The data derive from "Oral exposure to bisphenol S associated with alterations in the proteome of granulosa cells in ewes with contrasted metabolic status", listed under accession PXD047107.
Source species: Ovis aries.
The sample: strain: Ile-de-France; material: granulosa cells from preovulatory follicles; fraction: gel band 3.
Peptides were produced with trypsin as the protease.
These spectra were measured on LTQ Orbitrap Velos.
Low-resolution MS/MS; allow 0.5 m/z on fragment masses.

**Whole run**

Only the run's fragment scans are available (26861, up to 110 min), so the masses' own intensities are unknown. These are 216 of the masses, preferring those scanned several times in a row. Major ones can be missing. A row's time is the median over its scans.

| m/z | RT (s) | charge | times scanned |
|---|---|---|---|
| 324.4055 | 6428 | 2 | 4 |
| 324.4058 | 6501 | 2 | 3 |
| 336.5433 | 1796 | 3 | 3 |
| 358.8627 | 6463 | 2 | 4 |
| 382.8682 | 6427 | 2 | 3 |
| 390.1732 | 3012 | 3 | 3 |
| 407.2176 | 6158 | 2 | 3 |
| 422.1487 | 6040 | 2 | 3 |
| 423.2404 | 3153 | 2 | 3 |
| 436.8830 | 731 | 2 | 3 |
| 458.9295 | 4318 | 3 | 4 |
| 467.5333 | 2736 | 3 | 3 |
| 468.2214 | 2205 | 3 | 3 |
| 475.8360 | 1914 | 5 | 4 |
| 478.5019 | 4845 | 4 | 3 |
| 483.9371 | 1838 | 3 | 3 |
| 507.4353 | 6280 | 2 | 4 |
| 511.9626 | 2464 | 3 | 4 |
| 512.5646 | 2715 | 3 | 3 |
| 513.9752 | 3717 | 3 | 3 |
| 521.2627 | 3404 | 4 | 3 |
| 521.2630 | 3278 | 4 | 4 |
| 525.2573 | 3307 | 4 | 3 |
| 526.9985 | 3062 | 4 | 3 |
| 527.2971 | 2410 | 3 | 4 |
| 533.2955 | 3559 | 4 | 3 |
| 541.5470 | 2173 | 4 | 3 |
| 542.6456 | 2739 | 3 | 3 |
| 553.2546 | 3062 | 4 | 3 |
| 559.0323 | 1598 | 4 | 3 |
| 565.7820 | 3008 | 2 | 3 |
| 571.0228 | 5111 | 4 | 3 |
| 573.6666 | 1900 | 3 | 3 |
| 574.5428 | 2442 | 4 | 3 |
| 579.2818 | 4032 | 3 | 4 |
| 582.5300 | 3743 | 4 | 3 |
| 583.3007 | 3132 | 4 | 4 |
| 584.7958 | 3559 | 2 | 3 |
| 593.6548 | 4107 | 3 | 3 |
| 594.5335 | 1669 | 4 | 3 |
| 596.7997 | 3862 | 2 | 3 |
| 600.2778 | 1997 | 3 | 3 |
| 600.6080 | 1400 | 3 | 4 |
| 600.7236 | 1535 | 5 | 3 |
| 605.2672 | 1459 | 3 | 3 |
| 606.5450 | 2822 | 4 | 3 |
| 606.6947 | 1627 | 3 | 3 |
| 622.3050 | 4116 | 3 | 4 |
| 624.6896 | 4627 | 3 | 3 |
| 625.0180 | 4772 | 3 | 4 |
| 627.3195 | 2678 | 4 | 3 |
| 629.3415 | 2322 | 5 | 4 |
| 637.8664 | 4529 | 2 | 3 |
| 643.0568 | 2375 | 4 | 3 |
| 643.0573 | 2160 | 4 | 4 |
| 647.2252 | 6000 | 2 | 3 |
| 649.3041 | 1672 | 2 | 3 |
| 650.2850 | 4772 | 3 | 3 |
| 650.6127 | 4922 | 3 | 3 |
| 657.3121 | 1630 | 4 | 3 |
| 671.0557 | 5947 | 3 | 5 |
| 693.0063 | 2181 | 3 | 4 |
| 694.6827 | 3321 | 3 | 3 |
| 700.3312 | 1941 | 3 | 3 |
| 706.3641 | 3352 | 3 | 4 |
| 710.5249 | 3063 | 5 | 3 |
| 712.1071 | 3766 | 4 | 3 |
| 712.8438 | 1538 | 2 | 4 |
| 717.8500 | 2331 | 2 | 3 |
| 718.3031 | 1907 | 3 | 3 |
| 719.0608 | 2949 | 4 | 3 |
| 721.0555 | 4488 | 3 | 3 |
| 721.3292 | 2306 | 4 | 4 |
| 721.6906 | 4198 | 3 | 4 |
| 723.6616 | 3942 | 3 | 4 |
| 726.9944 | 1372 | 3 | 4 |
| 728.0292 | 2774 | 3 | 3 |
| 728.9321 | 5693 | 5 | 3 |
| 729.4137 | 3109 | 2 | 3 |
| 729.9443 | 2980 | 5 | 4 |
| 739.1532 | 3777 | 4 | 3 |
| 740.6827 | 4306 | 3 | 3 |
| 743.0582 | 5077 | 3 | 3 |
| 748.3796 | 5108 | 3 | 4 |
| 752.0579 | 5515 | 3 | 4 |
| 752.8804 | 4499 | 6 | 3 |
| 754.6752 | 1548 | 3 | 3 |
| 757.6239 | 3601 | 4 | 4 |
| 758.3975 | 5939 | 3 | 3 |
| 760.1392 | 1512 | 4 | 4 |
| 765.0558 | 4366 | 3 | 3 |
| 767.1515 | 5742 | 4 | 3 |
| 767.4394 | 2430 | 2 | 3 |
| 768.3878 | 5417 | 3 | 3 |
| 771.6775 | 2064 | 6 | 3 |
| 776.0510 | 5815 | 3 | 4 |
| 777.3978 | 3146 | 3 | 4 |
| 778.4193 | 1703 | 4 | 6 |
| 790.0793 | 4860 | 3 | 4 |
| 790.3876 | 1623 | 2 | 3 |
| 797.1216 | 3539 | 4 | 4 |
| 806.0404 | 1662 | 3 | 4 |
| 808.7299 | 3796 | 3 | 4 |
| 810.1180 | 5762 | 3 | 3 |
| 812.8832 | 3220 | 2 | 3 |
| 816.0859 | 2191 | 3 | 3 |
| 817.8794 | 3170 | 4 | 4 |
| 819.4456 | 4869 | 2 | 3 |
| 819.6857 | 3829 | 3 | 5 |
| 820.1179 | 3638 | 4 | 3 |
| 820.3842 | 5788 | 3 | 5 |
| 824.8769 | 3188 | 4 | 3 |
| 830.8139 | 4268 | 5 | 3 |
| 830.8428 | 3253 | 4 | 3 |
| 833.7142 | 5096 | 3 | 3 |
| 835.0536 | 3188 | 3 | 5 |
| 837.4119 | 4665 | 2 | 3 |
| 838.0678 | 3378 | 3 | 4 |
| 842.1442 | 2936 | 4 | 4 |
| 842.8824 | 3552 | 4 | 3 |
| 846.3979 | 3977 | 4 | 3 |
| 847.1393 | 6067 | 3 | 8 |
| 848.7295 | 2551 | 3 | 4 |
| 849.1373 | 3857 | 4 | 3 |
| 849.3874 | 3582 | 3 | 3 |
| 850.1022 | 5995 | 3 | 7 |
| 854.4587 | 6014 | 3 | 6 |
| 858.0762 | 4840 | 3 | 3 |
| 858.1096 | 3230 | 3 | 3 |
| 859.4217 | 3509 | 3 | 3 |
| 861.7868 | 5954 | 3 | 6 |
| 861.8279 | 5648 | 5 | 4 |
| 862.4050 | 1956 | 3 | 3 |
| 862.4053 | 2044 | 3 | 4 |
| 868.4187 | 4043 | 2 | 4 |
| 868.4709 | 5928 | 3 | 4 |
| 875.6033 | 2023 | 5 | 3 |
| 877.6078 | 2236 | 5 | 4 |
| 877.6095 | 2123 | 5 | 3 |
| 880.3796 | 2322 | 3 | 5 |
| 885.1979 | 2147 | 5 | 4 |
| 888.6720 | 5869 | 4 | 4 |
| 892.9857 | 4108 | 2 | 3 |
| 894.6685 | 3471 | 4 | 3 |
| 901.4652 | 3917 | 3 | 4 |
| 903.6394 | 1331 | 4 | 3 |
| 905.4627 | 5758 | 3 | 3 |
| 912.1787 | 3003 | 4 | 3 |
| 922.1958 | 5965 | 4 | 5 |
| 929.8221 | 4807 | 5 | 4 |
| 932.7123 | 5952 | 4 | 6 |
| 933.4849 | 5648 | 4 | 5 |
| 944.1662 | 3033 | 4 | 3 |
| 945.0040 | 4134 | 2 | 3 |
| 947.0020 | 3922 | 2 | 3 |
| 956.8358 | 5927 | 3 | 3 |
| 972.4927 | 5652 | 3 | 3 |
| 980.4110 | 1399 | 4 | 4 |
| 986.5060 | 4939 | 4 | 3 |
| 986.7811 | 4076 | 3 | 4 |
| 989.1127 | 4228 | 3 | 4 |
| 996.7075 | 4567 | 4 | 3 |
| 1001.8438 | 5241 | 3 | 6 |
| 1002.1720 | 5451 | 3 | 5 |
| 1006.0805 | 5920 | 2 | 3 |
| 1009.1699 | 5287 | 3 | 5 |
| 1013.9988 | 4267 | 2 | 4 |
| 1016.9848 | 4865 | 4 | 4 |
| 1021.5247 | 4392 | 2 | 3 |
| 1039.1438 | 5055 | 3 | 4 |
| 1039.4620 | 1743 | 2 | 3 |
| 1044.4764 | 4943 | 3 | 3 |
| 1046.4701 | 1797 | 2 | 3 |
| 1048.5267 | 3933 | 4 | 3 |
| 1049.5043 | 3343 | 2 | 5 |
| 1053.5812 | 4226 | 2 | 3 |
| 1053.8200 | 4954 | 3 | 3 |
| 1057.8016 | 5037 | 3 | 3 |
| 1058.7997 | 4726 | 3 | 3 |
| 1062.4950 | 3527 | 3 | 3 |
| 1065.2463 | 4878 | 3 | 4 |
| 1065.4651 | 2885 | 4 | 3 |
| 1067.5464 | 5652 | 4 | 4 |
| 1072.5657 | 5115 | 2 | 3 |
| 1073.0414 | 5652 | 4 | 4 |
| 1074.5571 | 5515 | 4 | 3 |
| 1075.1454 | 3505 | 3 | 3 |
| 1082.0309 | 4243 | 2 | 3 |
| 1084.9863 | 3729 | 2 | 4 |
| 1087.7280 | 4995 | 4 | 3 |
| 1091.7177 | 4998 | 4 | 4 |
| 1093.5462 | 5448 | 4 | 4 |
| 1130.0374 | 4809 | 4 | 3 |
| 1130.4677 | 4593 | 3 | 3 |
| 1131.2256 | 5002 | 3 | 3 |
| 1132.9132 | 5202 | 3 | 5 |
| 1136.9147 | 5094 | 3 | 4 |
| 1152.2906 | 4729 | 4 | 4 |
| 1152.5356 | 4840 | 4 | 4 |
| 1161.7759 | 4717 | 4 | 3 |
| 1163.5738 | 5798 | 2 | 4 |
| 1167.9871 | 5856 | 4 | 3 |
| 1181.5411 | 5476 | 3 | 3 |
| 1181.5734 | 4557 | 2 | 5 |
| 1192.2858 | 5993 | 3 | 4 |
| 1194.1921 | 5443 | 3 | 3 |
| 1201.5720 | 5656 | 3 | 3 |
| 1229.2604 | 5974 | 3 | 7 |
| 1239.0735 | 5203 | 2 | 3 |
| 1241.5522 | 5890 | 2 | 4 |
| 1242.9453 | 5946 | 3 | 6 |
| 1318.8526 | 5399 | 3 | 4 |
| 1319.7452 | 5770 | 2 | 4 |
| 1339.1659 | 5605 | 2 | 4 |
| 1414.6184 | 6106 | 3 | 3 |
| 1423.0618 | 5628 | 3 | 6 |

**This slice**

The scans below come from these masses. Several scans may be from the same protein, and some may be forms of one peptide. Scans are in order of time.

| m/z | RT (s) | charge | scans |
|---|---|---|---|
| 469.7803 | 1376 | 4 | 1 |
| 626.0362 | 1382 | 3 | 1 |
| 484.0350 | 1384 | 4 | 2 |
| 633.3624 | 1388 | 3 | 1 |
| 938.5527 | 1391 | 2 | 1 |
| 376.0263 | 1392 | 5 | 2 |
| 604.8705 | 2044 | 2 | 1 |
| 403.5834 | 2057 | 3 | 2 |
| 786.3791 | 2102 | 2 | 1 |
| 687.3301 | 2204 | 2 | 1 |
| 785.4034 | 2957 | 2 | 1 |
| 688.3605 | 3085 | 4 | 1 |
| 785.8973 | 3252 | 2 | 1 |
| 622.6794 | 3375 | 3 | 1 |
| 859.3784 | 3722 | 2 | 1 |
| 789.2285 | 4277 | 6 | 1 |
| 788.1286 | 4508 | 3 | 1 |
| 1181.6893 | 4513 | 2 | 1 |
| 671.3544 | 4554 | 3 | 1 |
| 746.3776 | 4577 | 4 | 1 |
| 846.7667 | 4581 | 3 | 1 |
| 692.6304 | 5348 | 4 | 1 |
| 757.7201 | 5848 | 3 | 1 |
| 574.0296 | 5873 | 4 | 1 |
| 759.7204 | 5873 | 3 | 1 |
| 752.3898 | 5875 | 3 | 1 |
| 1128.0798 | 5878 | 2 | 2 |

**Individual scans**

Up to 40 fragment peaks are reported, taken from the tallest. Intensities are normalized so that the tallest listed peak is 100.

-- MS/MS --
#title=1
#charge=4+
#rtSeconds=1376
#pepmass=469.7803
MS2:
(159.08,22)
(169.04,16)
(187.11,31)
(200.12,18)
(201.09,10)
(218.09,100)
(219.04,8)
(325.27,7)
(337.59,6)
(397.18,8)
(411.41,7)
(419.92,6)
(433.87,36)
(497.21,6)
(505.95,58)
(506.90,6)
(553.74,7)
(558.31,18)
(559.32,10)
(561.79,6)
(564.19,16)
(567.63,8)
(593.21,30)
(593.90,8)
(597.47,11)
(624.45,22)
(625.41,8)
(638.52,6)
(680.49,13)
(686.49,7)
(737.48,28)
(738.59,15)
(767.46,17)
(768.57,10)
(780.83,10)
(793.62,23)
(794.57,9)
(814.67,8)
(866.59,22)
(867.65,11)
Assignments: y2+ (218.09), y5+ (558.31), y6+ (686.49), y7+ (814.67), y9++ (505.95), y9+++ (337.59), y15+++ (564.19), y16+++ (593.21), b2+ (187.11), b6+ (624.45), b7+ (737.48), b8+ (866.59), b8++ (433.87), y2-H2O+ (200.12), b2-H2O+ (169.04), a2+ (159.08), b6+ 13C (625.41), b7+ 13C (738.59), b8+ 13C (867.65)
Possible peptides:
#1 VSIRPALEPVKKPQDAK, very high
Protein: Complement C3 (JEQ12_016412, A0A836AC75)

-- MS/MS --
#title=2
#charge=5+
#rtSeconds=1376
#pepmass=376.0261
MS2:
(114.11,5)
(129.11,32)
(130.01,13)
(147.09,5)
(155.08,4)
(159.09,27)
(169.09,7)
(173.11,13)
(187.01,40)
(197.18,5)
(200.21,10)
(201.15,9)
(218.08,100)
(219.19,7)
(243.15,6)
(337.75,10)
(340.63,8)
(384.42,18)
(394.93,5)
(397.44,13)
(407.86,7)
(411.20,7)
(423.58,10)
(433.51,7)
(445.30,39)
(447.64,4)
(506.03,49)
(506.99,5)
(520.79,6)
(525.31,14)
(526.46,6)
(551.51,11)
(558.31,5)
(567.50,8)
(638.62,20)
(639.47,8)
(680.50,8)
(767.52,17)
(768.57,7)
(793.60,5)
Same neutral mass as scan 1, in a different charge state and at about the same time. Recurring here: that scan's b2+, y2+, y5+, y9++ and y9+++.
Assignments: y1+ (147.09), y2+ (218.08), y5+ (558.31), y7++ (407.86), y9++ (506.03), y9+++ (337.75), b2+ (187.01), y1-H2O+ (129.11), y2-H2O+ (200.21), b2-H2O+ (169.09), a2+ (159.09), a5+ (525.31)
Possible peptides:
#1 VSIRPALEPVKKPQDAK, very high
Protein: Complement C3 (JEQ12_016412, A0A836AC75)

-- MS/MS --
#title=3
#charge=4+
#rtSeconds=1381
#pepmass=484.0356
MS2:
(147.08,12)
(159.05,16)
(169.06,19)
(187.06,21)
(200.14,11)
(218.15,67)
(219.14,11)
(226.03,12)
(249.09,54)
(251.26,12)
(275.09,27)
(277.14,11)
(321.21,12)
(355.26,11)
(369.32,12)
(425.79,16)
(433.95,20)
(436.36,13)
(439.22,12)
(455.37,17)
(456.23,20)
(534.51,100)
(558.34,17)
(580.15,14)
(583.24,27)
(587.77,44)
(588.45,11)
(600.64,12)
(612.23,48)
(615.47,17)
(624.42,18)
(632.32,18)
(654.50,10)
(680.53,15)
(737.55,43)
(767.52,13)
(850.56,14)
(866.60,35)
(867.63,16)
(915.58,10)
Assignments: y1+ (147.08), y2+ (218.15), y5+ (558.34), y7++ (436.36), y9++ (534.51), y15+++ (583.24), y16+++ (612.23), b2+ (187.06), b4+ (456.23), b5++ (277.14), b7+ (737.55), b7++ (369.32), b8+ (866.60), b8++ (433.95), y2-H2O+ (200.14), b2-H2O+ (169.06), b11-H2O++ (615.47), a2+ (159.05), b6+ or b11++ (624.42), b8+ 13C (867.63)
Possible peptides:
#1 VSIRPALEPVK[Carbamidomethyl]KPQDAK, very low
#2 VSIRPALEPVKK[Carbamidomethyl]PQDAK, very low
These differ only in where the modification sits.
Protein: Complement C3 (JEQ12_016412, A0A836AC75), if the peptide is right

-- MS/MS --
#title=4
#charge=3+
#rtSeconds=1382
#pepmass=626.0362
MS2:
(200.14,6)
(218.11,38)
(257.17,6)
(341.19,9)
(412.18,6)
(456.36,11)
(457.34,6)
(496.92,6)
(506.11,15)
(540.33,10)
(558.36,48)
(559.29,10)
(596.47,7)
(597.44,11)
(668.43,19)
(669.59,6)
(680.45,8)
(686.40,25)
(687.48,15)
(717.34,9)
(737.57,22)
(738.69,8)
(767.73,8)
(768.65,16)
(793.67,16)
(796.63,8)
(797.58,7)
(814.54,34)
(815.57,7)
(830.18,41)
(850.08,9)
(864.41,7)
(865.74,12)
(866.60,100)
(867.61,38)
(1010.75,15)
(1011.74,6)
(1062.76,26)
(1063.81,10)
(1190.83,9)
The same neutral mass as scan 1, in a different charge state and at about the same time. The peaks in common include that scan's b7+, b8+, y2+, y5+, y6+, y7+ and y9++.
Assignments: y2+ (218.11), y5+ (558.36), y6+ (686.40), y7+ (814.54), y9+ (1010.75), y9++ (506.11), b4+ (456.36), b7+ (737.57), b8+ (866.60), b10+ (1062.76), b11+ (1190.83), b15++ (830.18), b16++ (865.74), y2-H2O+ (200.14), y5-H2O+ (540.33), y6-H2O+ (668.43), y7-H2O+ (796.63), y9-H2O++ (496.92), y5+ 13C (559.29), y6-H2O+ 13C (669.59), b7+ 13C (738.69), y7+ 13C (815.57), b8+ 13C (867.61), y9+ 13C (1011.74), b10+ 13C (1063.81)
Possible peptides:
#1 VSIRPALEPVKKPQDAK, very high
Protein: Complement C3 (JEQ12_016412, A0A836AC75)

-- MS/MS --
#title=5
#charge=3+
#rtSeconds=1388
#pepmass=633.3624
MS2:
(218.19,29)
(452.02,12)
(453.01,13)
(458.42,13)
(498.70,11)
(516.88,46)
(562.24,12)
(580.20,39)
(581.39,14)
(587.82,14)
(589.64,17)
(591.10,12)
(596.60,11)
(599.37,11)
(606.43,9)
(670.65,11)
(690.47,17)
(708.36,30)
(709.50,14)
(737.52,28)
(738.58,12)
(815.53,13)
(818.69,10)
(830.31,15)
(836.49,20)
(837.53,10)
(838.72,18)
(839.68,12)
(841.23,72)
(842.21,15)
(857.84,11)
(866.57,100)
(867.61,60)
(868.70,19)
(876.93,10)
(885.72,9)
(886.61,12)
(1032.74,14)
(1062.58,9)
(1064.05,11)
Assignments: y2+ (218.19), y5+ (580.20), y6+ (708.36), y7+ (836.49), y9+ (1032.74), y9++ (516.88), b7+ (737.52), b8+ (866.57), b10+ (1062.58), b15++ (841.23), b16++ (876.93), y6-H2O+ (690.47), b6-H2O+ (606.43), y6+ 13C (709.50), b7+ 13C (738.58), y7+ 13C (837.53), b8+ 13C (867.61)
Possible peptides:
#1 VSIRPALEPVKKPQDAK with a sodium ion in place of a proton (+21.982 Da); the site is not settled, low
Protein: Complement C3 (JEQ12_016412, A0A836AC75), if the peptide is right

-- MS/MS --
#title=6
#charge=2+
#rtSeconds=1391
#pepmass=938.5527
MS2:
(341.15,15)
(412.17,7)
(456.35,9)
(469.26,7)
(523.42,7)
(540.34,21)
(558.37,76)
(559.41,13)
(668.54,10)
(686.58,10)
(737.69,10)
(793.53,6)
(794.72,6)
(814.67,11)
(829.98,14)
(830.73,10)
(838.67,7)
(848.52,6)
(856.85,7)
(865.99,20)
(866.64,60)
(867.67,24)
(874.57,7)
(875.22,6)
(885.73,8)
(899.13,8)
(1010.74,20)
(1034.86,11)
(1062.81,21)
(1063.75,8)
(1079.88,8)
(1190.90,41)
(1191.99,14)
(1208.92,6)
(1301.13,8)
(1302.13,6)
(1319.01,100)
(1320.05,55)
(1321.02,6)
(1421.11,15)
The same neutral mass as scan 1, in a different charge state and at about the same time. Recurring here: scan 1's b7+, b8+, y5+, y6+ and y7+.
Assignments: y5+ (558.37), y6+ (686.58), y7+ (814.67), y9+ (1010.74), y13+ (1421.11), b4+ (456.35), b7+ (737.69), b8+ (866.64), b10+ (1062.81), b11+ (1190.90), b12+ (1319.01), y6-H2O+ (668.54), b8-H2O+ (848.52), b12-H2O+ (1301.13), a8+ (838.67), a10+ (1034.86), y5+ 13C (559.41), b8+ 13C (867.67), b10+ 13C (1063.75), b11+ 13C (1191.99), b12-H2O+ 13C (1302.13), b12+ 13C (1320.05)
Possible peptides:
#1 VSIRPALEPVKKPQDAK, very high
Protein: Complement C3 (JEQ12_016412, A0A836AC75)

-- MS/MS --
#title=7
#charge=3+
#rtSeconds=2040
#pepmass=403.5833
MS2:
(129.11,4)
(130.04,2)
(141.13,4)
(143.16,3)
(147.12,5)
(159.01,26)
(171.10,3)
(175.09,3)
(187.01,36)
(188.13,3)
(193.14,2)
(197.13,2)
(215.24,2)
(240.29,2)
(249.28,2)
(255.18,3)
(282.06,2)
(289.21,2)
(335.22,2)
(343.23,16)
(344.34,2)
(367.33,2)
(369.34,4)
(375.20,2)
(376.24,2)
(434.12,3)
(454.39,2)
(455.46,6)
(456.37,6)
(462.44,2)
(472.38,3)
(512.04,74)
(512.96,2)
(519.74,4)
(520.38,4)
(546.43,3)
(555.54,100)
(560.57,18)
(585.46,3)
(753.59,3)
Compared with scan 6, this peptide measures about 667.36 Da lighter. Shifted by that mass: that scan's y7+ to 147.12 (y1+ here), y9+ to 343.23 (y3+ here), y13+ to 753.59 (y7+ here).
Assignments: y1+ (147.12), y3+ (343.23), y4+ (472.38), y5+ (585.46), y7+ (753.59), y9++ (512.04), y10++ (555.54), b2+ (187.01), y4-H2O+ (454.39), a2+ (159.01)
Possible peptides:
#1 VSIRPALEPVK, very high
Protein: Complement C3 (JEQ12_016412, A0A836AC75)

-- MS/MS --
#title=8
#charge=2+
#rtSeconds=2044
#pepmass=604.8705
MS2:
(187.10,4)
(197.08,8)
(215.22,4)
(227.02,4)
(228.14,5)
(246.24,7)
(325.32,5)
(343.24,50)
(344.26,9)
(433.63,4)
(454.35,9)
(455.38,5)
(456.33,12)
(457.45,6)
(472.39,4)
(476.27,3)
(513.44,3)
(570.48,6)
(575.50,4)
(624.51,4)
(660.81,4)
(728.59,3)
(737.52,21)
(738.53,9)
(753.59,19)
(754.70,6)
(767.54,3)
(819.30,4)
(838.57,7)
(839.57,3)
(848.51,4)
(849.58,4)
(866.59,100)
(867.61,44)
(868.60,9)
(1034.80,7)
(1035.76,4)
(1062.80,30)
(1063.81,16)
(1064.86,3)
Same neutral mass as scan 7, in a different charge state and at about the same time. The peaks in common include that scan's b2+, y3+, y4+ and y7+.
Assignments: y2+ (246.24), y3+ (343.24), y4+ (472.39), y7+ (753.59), b2+ (187.10), b4+ (456.33), b6+ (624.51), b7+ (737.52), b8+ (866.59), b10+ (1062.80), y2-H2O+ (228.14), y3-H2O+ (325.32), y4-H2O+ (454.35), b8-H2O+ (848.51), b8-NH3+ (849.58), a8+ (838.57), b7+ 13C (738.53), y7+ 13C (754.70), b8+ 13C (867.61), b10+ 13C (1063.81)
Possible peptides:
#1 VSIRPALEPVK, very high
Protein: Complement C3 (JEQ12_016412, A0A836AC75)

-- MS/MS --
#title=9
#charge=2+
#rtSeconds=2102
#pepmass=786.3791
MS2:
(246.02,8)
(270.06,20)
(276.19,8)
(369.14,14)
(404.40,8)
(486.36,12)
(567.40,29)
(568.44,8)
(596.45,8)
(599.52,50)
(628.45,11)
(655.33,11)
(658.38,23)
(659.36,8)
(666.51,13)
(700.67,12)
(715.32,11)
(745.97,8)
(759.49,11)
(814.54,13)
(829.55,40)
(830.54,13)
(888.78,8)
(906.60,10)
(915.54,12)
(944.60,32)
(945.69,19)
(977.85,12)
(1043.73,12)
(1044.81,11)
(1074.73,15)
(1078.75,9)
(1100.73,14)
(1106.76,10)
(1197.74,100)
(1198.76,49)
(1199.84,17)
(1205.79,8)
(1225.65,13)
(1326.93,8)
Assignments: y2+ (276.19), y3+ (404.40), y4+ (567.40), y5+ (666.51), y6+ (829.55), y7+ (944.60), y8+ (1043.73), y9+ (1100.73), y10+ (1197.74), y10++ (599.52), y11+ (1326.93), b6+ (628.45), b8+ (906.60), y4+ 13C (568.44), y6+ 13C (830.54), y7+ 13C (945.69), y10+ 13C (1198.76)
Possible peptides:
#1 AC[Propionamide]EPGVDYVYKTR, low
Protein: Complement C3 (JEQ12_016412, A0A836AC75), if the peptide is right

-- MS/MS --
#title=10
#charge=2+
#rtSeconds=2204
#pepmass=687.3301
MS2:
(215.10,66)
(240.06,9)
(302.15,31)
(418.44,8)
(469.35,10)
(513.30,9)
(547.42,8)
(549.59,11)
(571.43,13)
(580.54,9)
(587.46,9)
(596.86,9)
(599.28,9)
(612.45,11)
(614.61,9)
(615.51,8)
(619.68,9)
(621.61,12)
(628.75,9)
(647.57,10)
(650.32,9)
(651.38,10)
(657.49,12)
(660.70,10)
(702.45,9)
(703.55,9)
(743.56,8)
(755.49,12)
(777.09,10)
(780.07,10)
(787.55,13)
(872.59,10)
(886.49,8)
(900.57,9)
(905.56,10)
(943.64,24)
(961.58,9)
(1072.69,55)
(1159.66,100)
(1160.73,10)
Assignments: y2+ (215.10), y7+ (787.55), y8+ (900.57), y10+ (1072.69), b6+ (587.46), b7+ (743.56), b8+ (872.59), b9+ (943.64), b11+ (1159.66), b11++ (580.54), b3+ or y3+ (302.15), b11+ 13C (1160.73)
Possible peptides:
#1 ATEGDLREAESPV, very high
Protein: Uncharacterized protein (SLC16A1, A0AC11BRF8)

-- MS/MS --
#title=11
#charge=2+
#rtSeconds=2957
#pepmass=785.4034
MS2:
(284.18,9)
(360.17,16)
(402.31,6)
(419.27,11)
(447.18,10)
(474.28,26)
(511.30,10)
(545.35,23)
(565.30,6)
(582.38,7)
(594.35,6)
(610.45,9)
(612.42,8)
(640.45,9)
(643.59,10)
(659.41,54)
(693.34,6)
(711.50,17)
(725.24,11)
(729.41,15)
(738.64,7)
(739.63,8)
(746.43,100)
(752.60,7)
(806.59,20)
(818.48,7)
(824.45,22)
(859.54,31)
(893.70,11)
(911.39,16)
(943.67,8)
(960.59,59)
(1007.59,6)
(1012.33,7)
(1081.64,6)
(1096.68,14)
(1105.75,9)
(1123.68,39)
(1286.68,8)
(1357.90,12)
Assignments: y3+ (360.17), y4+ (474.28), y5+ (545.35), y6+ (659.41), y7+ (746.43), y8+ (859.54), y9+ (960.59), y10+ (1123.68), y11+ (1286.68), y12+ (1357.90), b3+ (284.18), b4+ (447.18), b5+ (610.45), b6+ (711.50), b7+ (824.45), b8+ (911.39), b10+ (1096.68), y9-NH3+ (943.67), y10-H2O+ (1105.75), b6-H2O+ (693.34), b7-H2O+ (806.59), b8-H2O+ (893.70), b9-H2O+ (1007.59), a4+ (419.27), a5+ (582.38)
Possible peptides:
#1 LVAYYTLSNANGQR, very high
Protein: Complement C3 (JEQ12_016412, A0A836AC75)

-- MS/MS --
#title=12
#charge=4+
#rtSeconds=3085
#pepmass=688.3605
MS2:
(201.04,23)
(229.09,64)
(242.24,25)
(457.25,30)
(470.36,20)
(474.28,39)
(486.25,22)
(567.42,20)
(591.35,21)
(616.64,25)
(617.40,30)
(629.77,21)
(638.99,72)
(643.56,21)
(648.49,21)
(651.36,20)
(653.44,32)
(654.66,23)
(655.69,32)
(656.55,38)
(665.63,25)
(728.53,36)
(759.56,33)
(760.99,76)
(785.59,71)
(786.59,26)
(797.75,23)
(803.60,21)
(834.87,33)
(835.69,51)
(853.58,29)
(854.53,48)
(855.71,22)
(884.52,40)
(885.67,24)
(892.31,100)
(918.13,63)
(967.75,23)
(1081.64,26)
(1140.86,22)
Assignments: y4+ (474.28), y12++ (728.53), y12+++ (486.25), y13++ (785.59), y14++ (834.87), y15++ (892.31), y20++ (1140.86), b2+ (229.09), b4+ (470.36), b5+ (567.42), b8+ (854.53), b9+ (967.75), b11++ (591.35), b12++ (648.49), b16+++ (617.40), b19++ (1081.64), y4-NH3+ (457.25), a2+ or y2-NH3+ (201.04), b8+ 13C (855.71)
Possible peptides:
#1 VELKPGETLN[Deamidated]VNFHLRTDPDQQAK, low
#2 VELKPGETLNVNFHLRTDPDQQAK as its M+1 isotope, very low
#3 VELKPGETLNVN[Deamidated]FHLRTDPDQQAK, very low
Protein: Complement C3 (JEQ12_016412, A0A836AC75)

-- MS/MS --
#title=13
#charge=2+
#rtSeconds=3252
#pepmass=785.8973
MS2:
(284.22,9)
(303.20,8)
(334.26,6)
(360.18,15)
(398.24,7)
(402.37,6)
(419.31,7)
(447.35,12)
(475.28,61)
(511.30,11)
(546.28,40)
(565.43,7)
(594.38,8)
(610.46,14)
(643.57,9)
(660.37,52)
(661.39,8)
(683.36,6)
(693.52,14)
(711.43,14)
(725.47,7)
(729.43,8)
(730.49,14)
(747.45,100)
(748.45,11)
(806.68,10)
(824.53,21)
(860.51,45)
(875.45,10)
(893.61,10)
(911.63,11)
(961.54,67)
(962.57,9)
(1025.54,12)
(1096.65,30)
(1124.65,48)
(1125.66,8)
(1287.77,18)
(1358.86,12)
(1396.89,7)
Against scan 11, the neutral mass is about 0.99 Da heavier. Shared peaks include scan 11's b3+, b4+, b5+, b6+, b7+, b8+, b10+ and y3+.
Assignments: y2+ (303.20), y3+ (360.18), y4+ (475.28), y5+ (546.28), y6+ (660.37), y7+ (747.45), y8+ (860.51), y9+ (961.54), y10+ (1124.65), y11+ (1287.77), y12+ (1358.86), b3+ (284.22), b4+ (447.35), b5+ (610.46), b6+ (711.43), b7+ (824.53), b8+ (911.63), b9+ (1025.54), b10+ (1096.65), b13+ (1396.89), b6-H2O+ (693.52), b8-H2O+ (893.61), a4+ (419.31), a6+ (683.36), y7-H2O+ or y13++ (729.43), y6+ 13C (661.39), y7+ 13C (748.45), y9+ 13C (962.57), y10+ 13C (1125.66)
Possible peptides:
#1 LVAYYTLSNAN[Deamidated]GQR, very high
Protein: Complement C3 (JEQ12_016412, A0A836AC75)

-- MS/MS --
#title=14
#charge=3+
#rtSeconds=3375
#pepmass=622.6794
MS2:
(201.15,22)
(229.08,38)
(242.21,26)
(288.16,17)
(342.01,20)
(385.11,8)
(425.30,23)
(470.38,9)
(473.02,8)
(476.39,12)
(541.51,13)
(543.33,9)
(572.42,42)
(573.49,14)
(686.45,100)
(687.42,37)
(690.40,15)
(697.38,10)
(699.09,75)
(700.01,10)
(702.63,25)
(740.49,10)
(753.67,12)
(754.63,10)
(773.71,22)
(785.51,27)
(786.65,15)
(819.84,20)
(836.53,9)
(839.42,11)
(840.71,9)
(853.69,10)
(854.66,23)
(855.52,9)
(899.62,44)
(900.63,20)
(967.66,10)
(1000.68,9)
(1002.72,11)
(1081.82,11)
Assignments: y2+ (288.16), y3+ (425.30), y4+ (572.42), y5+ (686.45), y6+ (785.51), y7+ (899.62), y12++ (699.09), y14++ (819.84), b2+ (229.08), b4+ (470.38), b7+ (753.67), b8+ (854.66), b9+ (967.66), b10+ (1081.82), b10++ (541.51), b8-H2O+ (836.53), a2+ (201.15), y4+ 13C (573.49), y5+ 13C (687.42), y6+ 13C (786.65), b8+ 13C (855.52), y7+ 13C (900.63)
Possible peptides:
#1 VELKPGETLNVNFHLR, very high
Protein: Complement C3 (JEQ12_016412, A0A836AC75)

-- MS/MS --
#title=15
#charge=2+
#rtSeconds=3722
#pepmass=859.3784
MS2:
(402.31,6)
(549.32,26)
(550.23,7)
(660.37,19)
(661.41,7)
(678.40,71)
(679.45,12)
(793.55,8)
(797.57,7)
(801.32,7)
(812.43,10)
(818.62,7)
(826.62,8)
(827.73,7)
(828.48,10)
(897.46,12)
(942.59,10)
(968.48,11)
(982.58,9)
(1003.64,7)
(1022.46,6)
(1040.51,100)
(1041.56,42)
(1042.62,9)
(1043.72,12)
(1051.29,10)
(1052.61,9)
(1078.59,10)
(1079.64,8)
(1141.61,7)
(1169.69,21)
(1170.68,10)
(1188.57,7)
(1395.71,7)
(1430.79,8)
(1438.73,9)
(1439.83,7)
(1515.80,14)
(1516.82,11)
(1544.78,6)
Assignments: no assignments
Possible peptides: unassigned

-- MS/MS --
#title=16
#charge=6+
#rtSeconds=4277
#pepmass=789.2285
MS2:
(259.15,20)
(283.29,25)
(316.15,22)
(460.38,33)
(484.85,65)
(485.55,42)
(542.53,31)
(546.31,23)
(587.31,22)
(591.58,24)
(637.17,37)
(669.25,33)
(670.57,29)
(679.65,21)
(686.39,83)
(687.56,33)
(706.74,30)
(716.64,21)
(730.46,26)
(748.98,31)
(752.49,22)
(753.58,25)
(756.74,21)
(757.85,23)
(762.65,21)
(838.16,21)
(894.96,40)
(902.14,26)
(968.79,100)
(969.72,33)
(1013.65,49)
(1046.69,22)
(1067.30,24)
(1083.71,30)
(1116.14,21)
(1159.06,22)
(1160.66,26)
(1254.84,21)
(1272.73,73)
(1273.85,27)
Assignments: no assignments
Possible peptides: unidentified

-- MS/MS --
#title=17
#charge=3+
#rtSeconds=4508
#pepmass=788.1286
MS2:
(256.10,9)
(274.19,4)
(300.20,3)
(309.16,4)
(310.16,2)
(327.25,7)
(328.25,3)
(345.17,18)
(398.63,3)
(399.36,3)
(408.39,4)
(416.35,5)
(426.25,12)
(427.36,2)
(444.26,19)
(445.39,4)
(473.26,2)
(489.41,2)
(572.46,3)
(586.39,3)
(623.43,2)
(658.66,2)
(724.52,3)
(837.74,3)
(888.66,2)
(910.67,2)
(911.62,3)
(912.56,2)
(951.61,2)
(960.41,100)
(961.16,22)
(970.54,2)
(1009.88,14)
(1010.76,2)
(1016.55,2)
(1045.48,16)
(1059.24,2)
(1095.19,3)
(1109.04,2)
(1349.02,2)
Assignments: y8+ (910.67), y16++ (911.62), y17++ (960.41), y18++ (1009.88), y19++ (1045.48), b3+ (274.19), b4+ (345.17), b5+ (444.26), b20++ (1059.24), y5-NH3+ (586.39), b3-H2O+ (256.10), b4-H2O+ (327.25), b5-H2O+ (426.25), a5+ (416.35), b5-H2O+ 13C (427.36), b5+ 13C (445.39)
Possible peptides:
#1 SSVAVPYVIVPLKVGLHEVEVK, high
Protein: Complement C3 (JEQ12_016412, A0A836AC75)

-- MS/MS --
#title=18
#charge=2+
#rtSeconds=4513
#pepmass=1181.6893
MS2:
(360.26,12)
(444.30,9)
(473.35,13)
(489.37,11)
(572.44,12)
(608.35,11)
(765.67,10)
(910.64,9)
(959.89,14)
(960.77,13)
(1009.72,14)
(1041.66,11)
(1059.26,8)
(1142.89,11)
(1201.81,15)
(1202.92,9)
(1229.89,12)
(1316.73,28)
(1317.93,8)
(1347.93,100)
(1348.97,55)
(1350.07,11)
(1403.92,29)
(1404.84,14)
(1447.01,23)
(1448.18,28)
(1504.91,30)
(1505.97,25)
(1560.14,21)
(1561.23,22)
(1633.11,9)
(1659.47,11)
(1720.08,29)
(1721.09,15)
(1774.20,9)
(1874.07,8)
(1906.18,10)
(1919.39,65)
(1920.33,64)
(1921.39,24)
The same neutral mass as scan 17, at another charge and at about the same time. Recurring here: that scan's b5+, b20++ and y8+.
Assignments: y8+ (910.64), y9+ (1009.72), y12+ (1347.93), y13+ (1447.01), y14+ (1560.14), y17+ (1919.39), b5+ (444.30), b20++ (1059.26), y12+ 13C (1348.97), y14+ 13C (1561.23), y17+ 13C (1920.33)
Possible peptides:
#1 SSVAVPYVIVPLKVGLHEVEVK, high
Protein: Complement C3 (JEQ12_016412, A0A836AC75)

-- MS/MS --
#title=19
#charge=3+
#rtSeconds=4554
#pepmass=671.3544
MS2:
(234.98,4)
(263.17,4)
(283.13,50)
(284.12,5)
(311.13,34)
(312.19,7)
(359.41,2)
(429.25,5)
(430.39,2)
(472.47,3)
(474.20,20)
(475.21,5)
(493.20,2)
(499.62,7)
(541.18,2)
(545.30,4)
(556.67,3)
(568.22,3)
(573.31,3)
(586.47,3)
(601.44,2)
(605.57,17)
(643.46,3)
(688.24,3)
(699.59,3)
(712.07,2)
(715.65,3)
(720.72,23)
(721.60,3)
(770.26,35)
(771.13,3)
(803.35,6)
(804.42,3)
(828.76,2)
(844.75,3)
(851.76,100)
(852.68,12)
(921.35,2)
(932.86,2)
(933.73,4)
Assignments: y3+ (359.41), y4+ (472.47), y5+ (586.47), y6+ (699.59), y11++ (605.57), y13++ (720.72), y14++ (770.26), y15++ (851.76), b2+ (311.13), b3+ (474.20), b4+ (573.31), b5+ (688.24), b6+ (803.35), a2+ (283.13), a4+ (545.30), b3+ 13C (475.21), b6+ 13C (804.42)
Possible peptides:
#1 FYYVDDPDGLKINIIAR, very high
Protein: Complement C3 (JEQ12_016412, A0A836AC75)

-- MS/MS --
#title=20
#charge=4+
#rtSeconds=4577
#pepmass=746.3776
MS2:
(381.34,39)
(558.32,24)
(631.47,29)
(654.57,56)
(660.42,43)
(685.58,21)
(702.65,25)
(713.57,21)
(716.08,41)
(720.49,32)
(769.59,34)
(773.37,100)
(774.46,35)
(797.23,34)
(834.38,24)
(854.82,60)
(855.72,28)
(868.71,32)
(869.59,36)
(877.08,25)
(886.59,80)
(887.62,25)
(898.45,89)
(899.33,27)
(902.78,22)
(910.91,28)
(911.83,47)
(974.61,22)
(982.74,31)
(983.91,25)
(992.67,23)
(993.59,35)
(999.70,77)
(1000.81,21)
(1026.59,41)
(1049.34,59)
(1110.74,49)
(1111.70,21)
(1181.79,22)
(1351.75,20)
Assignments: y3+ (381.34), y5+ (654.57), y6+ (769.59), y7+ (898.45), y8+ (1026.59), y11+ (1351.75), y13++ (797.23), y14++ (854.82), y15++ (910.91), y16++ (992.67), y17++ (1049.34), b6+ (660.42), b7+ (773.37), b8+ (886.59), b9+ (999.70), b8-NH3+ (869.59), b7+ 13C (774.46), b8+ 13C (887.62), y7+ 13C (899.33), b9+ 13C (1000.81)
Possible peptides:
#1 DSNKNTLIIYLDKISHTQEDC[Carbamidomethyl]LSFK, very high
Protein: Complement C3 (JEQ12_016412, A0A836AC75)

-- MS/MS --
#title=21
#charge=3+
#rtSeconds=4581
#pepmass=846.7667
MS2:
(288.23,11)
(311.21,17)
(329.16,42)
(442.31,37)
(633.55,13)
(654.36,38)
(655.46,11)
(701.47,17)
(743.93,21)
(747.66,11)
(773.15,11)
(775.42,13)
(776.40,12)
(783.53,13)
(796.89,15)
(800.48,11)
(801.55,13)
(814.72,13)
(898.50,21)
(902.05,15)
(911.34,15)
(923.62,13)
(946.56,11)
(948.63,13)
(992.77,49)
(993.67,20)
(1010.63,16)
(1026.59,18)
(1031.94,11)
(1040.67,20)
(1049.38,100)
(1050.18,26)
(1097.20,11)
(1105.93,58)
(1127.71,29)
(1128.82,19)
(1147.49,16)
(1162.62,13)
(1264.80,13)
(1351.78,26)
Compared with scan 20, this peptide measures about 444.20 Da lighter. The peaks in common include scan 20's y5+, y7+, y8+, y11+, y13++, y15++, y16++ and y17++. Shifted by that mass: that scan's b7+ to 329.16 (b3+ here), b8+ to 442.31 (b4+ here).
Assignments: y5+ (654.36), y7+ (898.50), y8+ (1026.59), y9+ (1127.71), y10+ (1264.80), y11+ (1351.78), y13++ (796.89), y15++ (911.34), y16++ (992.77), y17++ (1049.38), y18++ (1105.93), y19+++ (775.42), b3+ (329.16), b4+ (442.31), b8+ (946.56), y15-H2O++ (902.05), b3-H2O+ (311.21), b6-NH3+ (701.47), y5+ 13C (655.46), y9+ 13C (1128.82)
Possible peptides:
#1 NTLIIYLDKISHTQEDC[Carbamidomethyl]LSFK, very high
Protein: Complement C3 (JEQ12_016412, A0A836AC75)

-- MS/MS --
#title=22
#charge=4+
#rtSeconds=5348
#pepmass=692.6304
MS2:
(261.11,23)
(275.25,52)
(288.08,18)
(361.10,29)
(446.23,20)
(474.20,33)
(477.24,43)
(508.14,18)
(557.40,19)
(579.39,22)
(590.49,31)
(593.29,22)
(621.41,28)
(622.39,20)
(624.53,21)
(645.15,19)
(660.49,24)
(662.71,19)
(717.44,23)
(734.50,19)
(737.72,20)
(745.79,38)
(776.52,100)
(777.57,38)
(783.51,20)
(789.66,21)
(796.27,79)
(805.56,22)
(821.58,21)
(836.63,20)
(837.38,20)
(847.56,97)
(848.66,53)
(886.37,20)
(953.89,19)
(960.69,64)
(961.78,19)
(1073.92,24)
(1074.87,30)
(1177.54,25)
Assignments: y2+ (275.25), y4+ (477.24), y5+ (590.49), y7+ (776.52), y8+ (847.56), y9+ (960.69), y10+ (1073.92), y13++ (745.79), y14++ (796.27), y17++ (953.89), y22+++ (836.63), b2+ (261.11), b4+ (474.20), b5+ (621.41), b6+ (734.50), b10+ (1177.54), b13++ (783.51), y6-NH3+ (660.49), b6-NH3+ (717.44), a4+ (446.23), y7+ 13C (777.57), y8+ 13C (848.66), y9+ 13C (961.78)
Possible peptides:
#1 LM[Oxidation]NVFLKDSITTWEILAVSLSDKK, very high
Protein: Complement C3 (JEQ12_016412, A0A836AC75)

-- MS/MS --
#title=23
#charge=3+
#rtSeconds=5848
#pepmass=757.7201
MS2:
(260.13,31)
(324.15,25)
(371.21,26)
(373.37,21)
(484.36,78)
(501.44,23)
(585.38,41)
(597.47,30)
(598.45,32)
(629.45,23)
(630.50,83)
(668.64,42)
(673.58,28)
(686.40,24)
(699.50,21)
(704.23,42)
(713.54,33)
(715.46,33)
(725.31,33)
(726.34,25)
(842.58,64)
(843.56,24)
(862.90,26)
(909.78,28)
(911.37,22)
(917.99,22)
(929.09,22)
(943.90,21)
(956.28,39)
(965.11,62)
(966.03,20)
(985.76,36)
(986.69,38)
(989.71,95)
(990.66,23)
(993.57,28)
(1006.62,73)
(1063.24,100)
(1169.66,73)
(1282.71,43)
Assignments: y2+ (260.13), y3+ (373.37), y4+ (501.44), y5+ (630.50), y7+ (842.58), y8+ (989.71), b3+ (371.21), b9+ (1169.66), b9++ (585.38), b10+ (1282.71), b11++ (715.46), b17++ (1063.24), b5-H2O+ (597.47), b16++ or b8+ (1006.62), y7+ 13C (843.56), y8+ 13C (990.66)
Possible peptides:
#1 KLEEDFDEYIM[Oxidation]VIEQIIK, very high
Protein: Complement C3 (JEQ12_016412, A0A836AC75)

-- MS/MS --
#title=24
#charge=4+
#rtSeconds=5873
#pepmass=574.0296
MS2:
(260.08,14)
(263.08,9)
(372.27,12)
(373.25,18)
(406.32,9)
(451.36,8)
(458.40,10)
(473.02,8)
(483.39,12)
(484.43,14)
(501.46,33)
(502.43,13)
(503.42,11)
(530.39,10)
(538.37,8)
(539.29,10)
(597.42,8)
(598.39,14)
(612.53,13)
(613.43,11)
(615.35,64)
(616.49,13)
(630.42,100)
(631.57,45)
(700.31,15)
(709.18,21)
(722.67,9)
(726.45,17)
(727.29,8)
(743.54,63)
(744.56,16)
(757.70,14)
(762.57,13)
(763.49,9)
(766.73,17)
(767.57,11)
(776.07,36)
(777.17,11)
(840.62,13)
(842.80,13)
Against scan 23, this peptide measures about 21.95 Da heavier. The peaks in common include scan 23's y2+, y3+, y4+ and y5+.
Assignments: y2+ (260.08), y3+ (373.25), y4+ (501.46), y5+ (630.42), y6+ (743.54), y6++ (372.27), y11++ (709.18), b5+ (615.35), b6+ (762.57), b12++ (776.07), y4-NH3+ (484.43), b5-H2O+ (597.42), b5-NH3+ (598.39), y4-H2O+ or b4-NH3+ (483.39), b11++ or y6-NH3+ (726.45), y12++ or b12-H2O++ (766.73), y4+ 13C (502.43), b5+ 13C (616.49), y5+ 13C (631.57), y6+ 13C (744.56)
Possible peptides:
#1 KLEEDFDEYIMVIEQIIK plus a calcium ion in place of two protons (+37.947 Da), site not determined, high
Protein: Complement C3 (JEQ12_016412, A0A836AC75)

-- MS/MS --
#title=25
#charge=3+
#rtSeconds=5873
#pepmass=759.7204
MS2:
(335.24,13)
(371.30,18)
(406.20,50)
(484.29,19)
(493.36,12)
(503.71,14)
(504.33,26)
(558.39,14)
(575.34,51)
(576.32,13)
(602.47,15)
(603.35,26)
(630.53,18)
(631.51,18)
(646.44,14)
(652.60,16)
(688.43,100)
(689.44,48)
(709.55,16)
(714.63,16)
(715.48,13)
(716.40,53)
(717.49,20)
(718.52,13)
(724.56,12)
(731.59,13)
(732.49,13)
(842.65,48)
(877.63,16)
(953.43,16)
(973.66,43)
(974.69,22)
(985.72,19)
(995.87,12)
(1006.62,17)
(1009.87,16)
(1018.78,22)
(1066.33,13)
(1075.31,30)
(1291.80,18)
Assignments: no assignments
Possible peptides: unidentified

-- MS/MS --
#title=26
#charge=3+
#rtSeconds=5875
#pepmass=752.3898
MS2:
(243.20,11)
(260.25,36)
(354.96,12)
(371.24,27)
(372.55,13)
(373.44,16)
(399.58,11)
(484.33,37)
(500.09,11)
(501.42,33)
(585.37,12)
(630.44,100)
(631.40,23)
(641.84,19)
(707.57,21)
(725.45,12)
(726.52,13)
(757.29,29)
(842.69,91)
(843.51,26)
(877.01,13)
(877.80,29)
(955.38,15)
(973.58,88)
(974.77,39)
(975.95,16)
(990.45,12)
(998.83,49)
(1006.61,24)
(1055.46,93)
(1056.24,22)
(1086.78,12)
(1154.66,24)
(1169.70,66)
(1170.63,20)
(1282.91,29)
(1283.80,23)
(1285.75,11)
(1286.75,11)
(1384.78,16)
Relative to scan 23, the neutral mass is about 15.99 Da lighter. Shared peaks include scan 23's b9+, b9++, b10+, y2+, y3+, y4+, y5+ and y7+. Moved by the same mass, divided by the ion's charge: scan 23's b11++ to 707.57, b17++ to 1055.46, y8+ to 973.58.
Assignments: y2+ (260.25), y3+ (373.44), y4+ (501.42), y5+ (630.44), y6++ (372.55), y7+ (842.69), y8+ (973.58), y9+ (1086.78), b3+ (371.24), b8+ (1006.61), b9+ (1169.70), b9++ (585.37), b10+ (1282.91), b10++ (641.84), b11++ (707.57), b12++ (757.29), b16++ (998.83), b17++ (1055.46), y6-NH3+ (726.52), y5+ 13C (631.40), y7+ 13C (843.51), y8+ 13C (974.77), b9+ 13C (1170.63), b10+ 13C (1283.80)
Possible peptides:
#1 KLEEDFDEYIMVIEQIIK, very high
Protein: Complement C3 (JEQ12_016412, A0A836AC75)

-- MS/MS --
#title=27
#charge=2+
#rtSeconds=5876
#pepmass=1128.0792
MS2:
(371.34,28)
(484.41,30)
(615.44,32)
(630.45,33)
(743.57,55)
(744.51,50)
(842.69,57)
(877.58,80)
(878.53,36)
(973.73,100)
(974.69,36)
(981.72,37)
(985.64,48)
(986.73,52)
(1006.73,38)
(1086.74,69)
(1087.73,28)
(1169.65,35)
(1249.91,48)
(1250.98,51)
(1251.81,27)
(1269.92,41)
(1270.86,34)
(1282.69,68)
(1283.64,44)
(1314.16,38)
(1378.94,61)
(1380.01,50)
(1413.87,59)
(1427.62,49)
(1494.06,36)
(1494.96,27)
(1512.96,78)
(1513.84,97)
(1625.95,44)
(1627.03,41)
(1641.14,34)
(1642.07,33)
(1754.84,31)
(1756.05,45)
The same neutral mass as scan 26, in a different charge state and at about the same time. The peaks in common include that scan's b3+, b8+, b9+, b10+, y5+, y7+, y8+ and y9+.
Assignments: y5+ (630.45), y6+ (743.57), y7+ (842.69), y8+ (973.73), y9+ (1086.74), y10+ (1249.91), y11+ (1378.94), y12+ (1494.06), y13+ (1641.14), y14+ (1756.05), b3+ (371.34), b5+ (615.44), b7+ (877.58), b8+ (1006.73), b9+ (1169.65), b10+ (1282.69), b11+ (1413.87), b12+ (1512.96), b13+ (1625.95), b14+ (1754.84), b7+ 13C (878.53), y8+ 13C (974.69), y9+ 13C (1087.73), b10+ 13C (1283.64), y11+ 13C (1380.01), y12+ 13C (1494.96), b13+ 13C (1627.03), y13+ 13C (1642.07)
Possible peptides:
#1 KLEEDFDEYIMVIEQIIK, very high
Protein: Complement C3 (JEQ12_016412, A0A836AC75)

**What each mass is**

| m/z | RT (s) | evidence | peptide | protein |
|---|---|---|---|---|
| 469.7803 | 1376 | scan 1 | VSIRPALEPVKKPQDAK | Complement C3 (A0A836AC75) |
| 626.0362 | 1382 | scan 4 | VSIRPALEPVKKPQDAK | Complement C3 (A0A836AC75) |
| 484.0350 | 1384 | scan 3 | VSIRPALEPVK[Carbamidomethyl]KPQDAK (only a guess) | Complement C3 (A0A836AC75), if the peptide is right |
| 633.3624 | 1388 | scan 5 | VSIRPALEPVKKPQDAK + a sodium ion in place of a proton (+21.982 Da) (site open) (only a guess) | Complement C3 (A0A836AC75), if the peptide is right |
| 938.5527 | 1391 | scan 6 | VSIRPALEPVKKPQDAK | Complement C3 (A0A836AC75) |
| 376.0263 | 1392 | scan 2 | VSIRPALEPVKKPQDAK | Complement C3 (A0A836AC75) |
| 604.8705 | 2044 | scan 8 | VSIRPALEPVK | Complement C3 (A0A836AC75) |
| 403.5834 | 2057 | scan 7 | VSIRPALEPVK | Complement C3 (A0A836AC75) |
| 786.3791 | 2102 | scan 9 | AC[Propionamide]EPGVDYVYKTR (uncertain) | Complement C3 (A0A836AC75), if the peptide is right |
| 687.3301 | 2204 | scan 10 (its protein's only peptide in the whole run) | ATEGDLREAESPV | SLC16A1 (rests on one peptide) |
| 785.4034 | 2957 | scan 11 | LVAYYTLSNANGQR | Complement C3 (A0A836AC75) |
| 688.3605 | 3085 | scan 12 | VELKPGETLN[Deamidated]VNFHLRTDPDQQAK (modification uncertain) | Complement C3 (A0A836AC75) |
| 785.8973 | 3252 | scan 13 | LVAYYTLSNAN[Deamidated]GQR | Complement C3 (A0A836AC75) |
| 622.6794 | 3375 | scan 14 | VELKPGETLNVNFHLR | Complement C3 (A0A836AC75) |
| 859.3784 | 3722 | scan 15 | unassigned | - |
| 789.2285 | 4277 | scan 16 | unassigned | - |
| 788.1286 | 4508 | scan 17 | SSVAVPYVIVPLKVGLHEVEVK | Complement C3 (A0A836AC75) |
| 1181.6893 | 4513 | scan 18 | SSVAVPYVIVPLKVGLHEVEVK | Complement C3 (A0A836AC75) |
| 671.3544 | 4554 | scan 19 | FYYVDDPDGLKINIIAR | Complement C3 (A0A836AC75) |
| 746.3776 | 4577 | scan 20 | DSNKNTLIIYLDKISHTQEDC[Carbamidomethyl]LSFK | Complement C3 (A0A836AC75) |
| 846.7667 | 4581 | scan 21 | NTLIIYLDKISHTQEDC[Carbamidomethyl]LSFK | Complement C3 (A0A836AC75) |
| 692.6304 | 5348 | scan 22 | LM[Oxidation]NVFLKDSITTWEILAVSLSDKK | Complement C3 (A0A836AC75) |
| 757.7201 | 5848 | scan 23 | KLEEDFDEYIM[Oxidation]VIEQIIK | Complement C3 (A0A836AC75) |
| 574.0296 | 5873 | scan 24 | KLEEDFDEYIMVIEQIIK with a calcium ion in place of two protons (+37.947 Da) (unlocalised) | Complement C3 (A0A836AC75) |
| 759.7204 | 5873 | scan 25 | unassigned | - |
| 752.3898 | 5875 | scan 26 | KLEEDFDEYIMVIEQIIK | Complement C3 (A0A836AC75) |
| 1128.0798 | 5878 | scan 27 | KLEEDFDEYIMVIEQIIK | Complement C3 (A0A836AC75) |

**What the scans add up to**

- Scans 1, 2, 4, 6, 7, 8, 11, 12, 13, 14, 17, 18, 19, 20, 21, 22, 23, 24, 26 and 27: 11 peptides of Complement C3 (JEQ12_016412, A0A836AC75). These scans cover residues 216-232, 436-459, 504-517, 764-787, 866-887, 1339-1355, 1411-1435 and 1526-1543 of its 1769 residues. Scans 3, 5 and 9 may belong here too.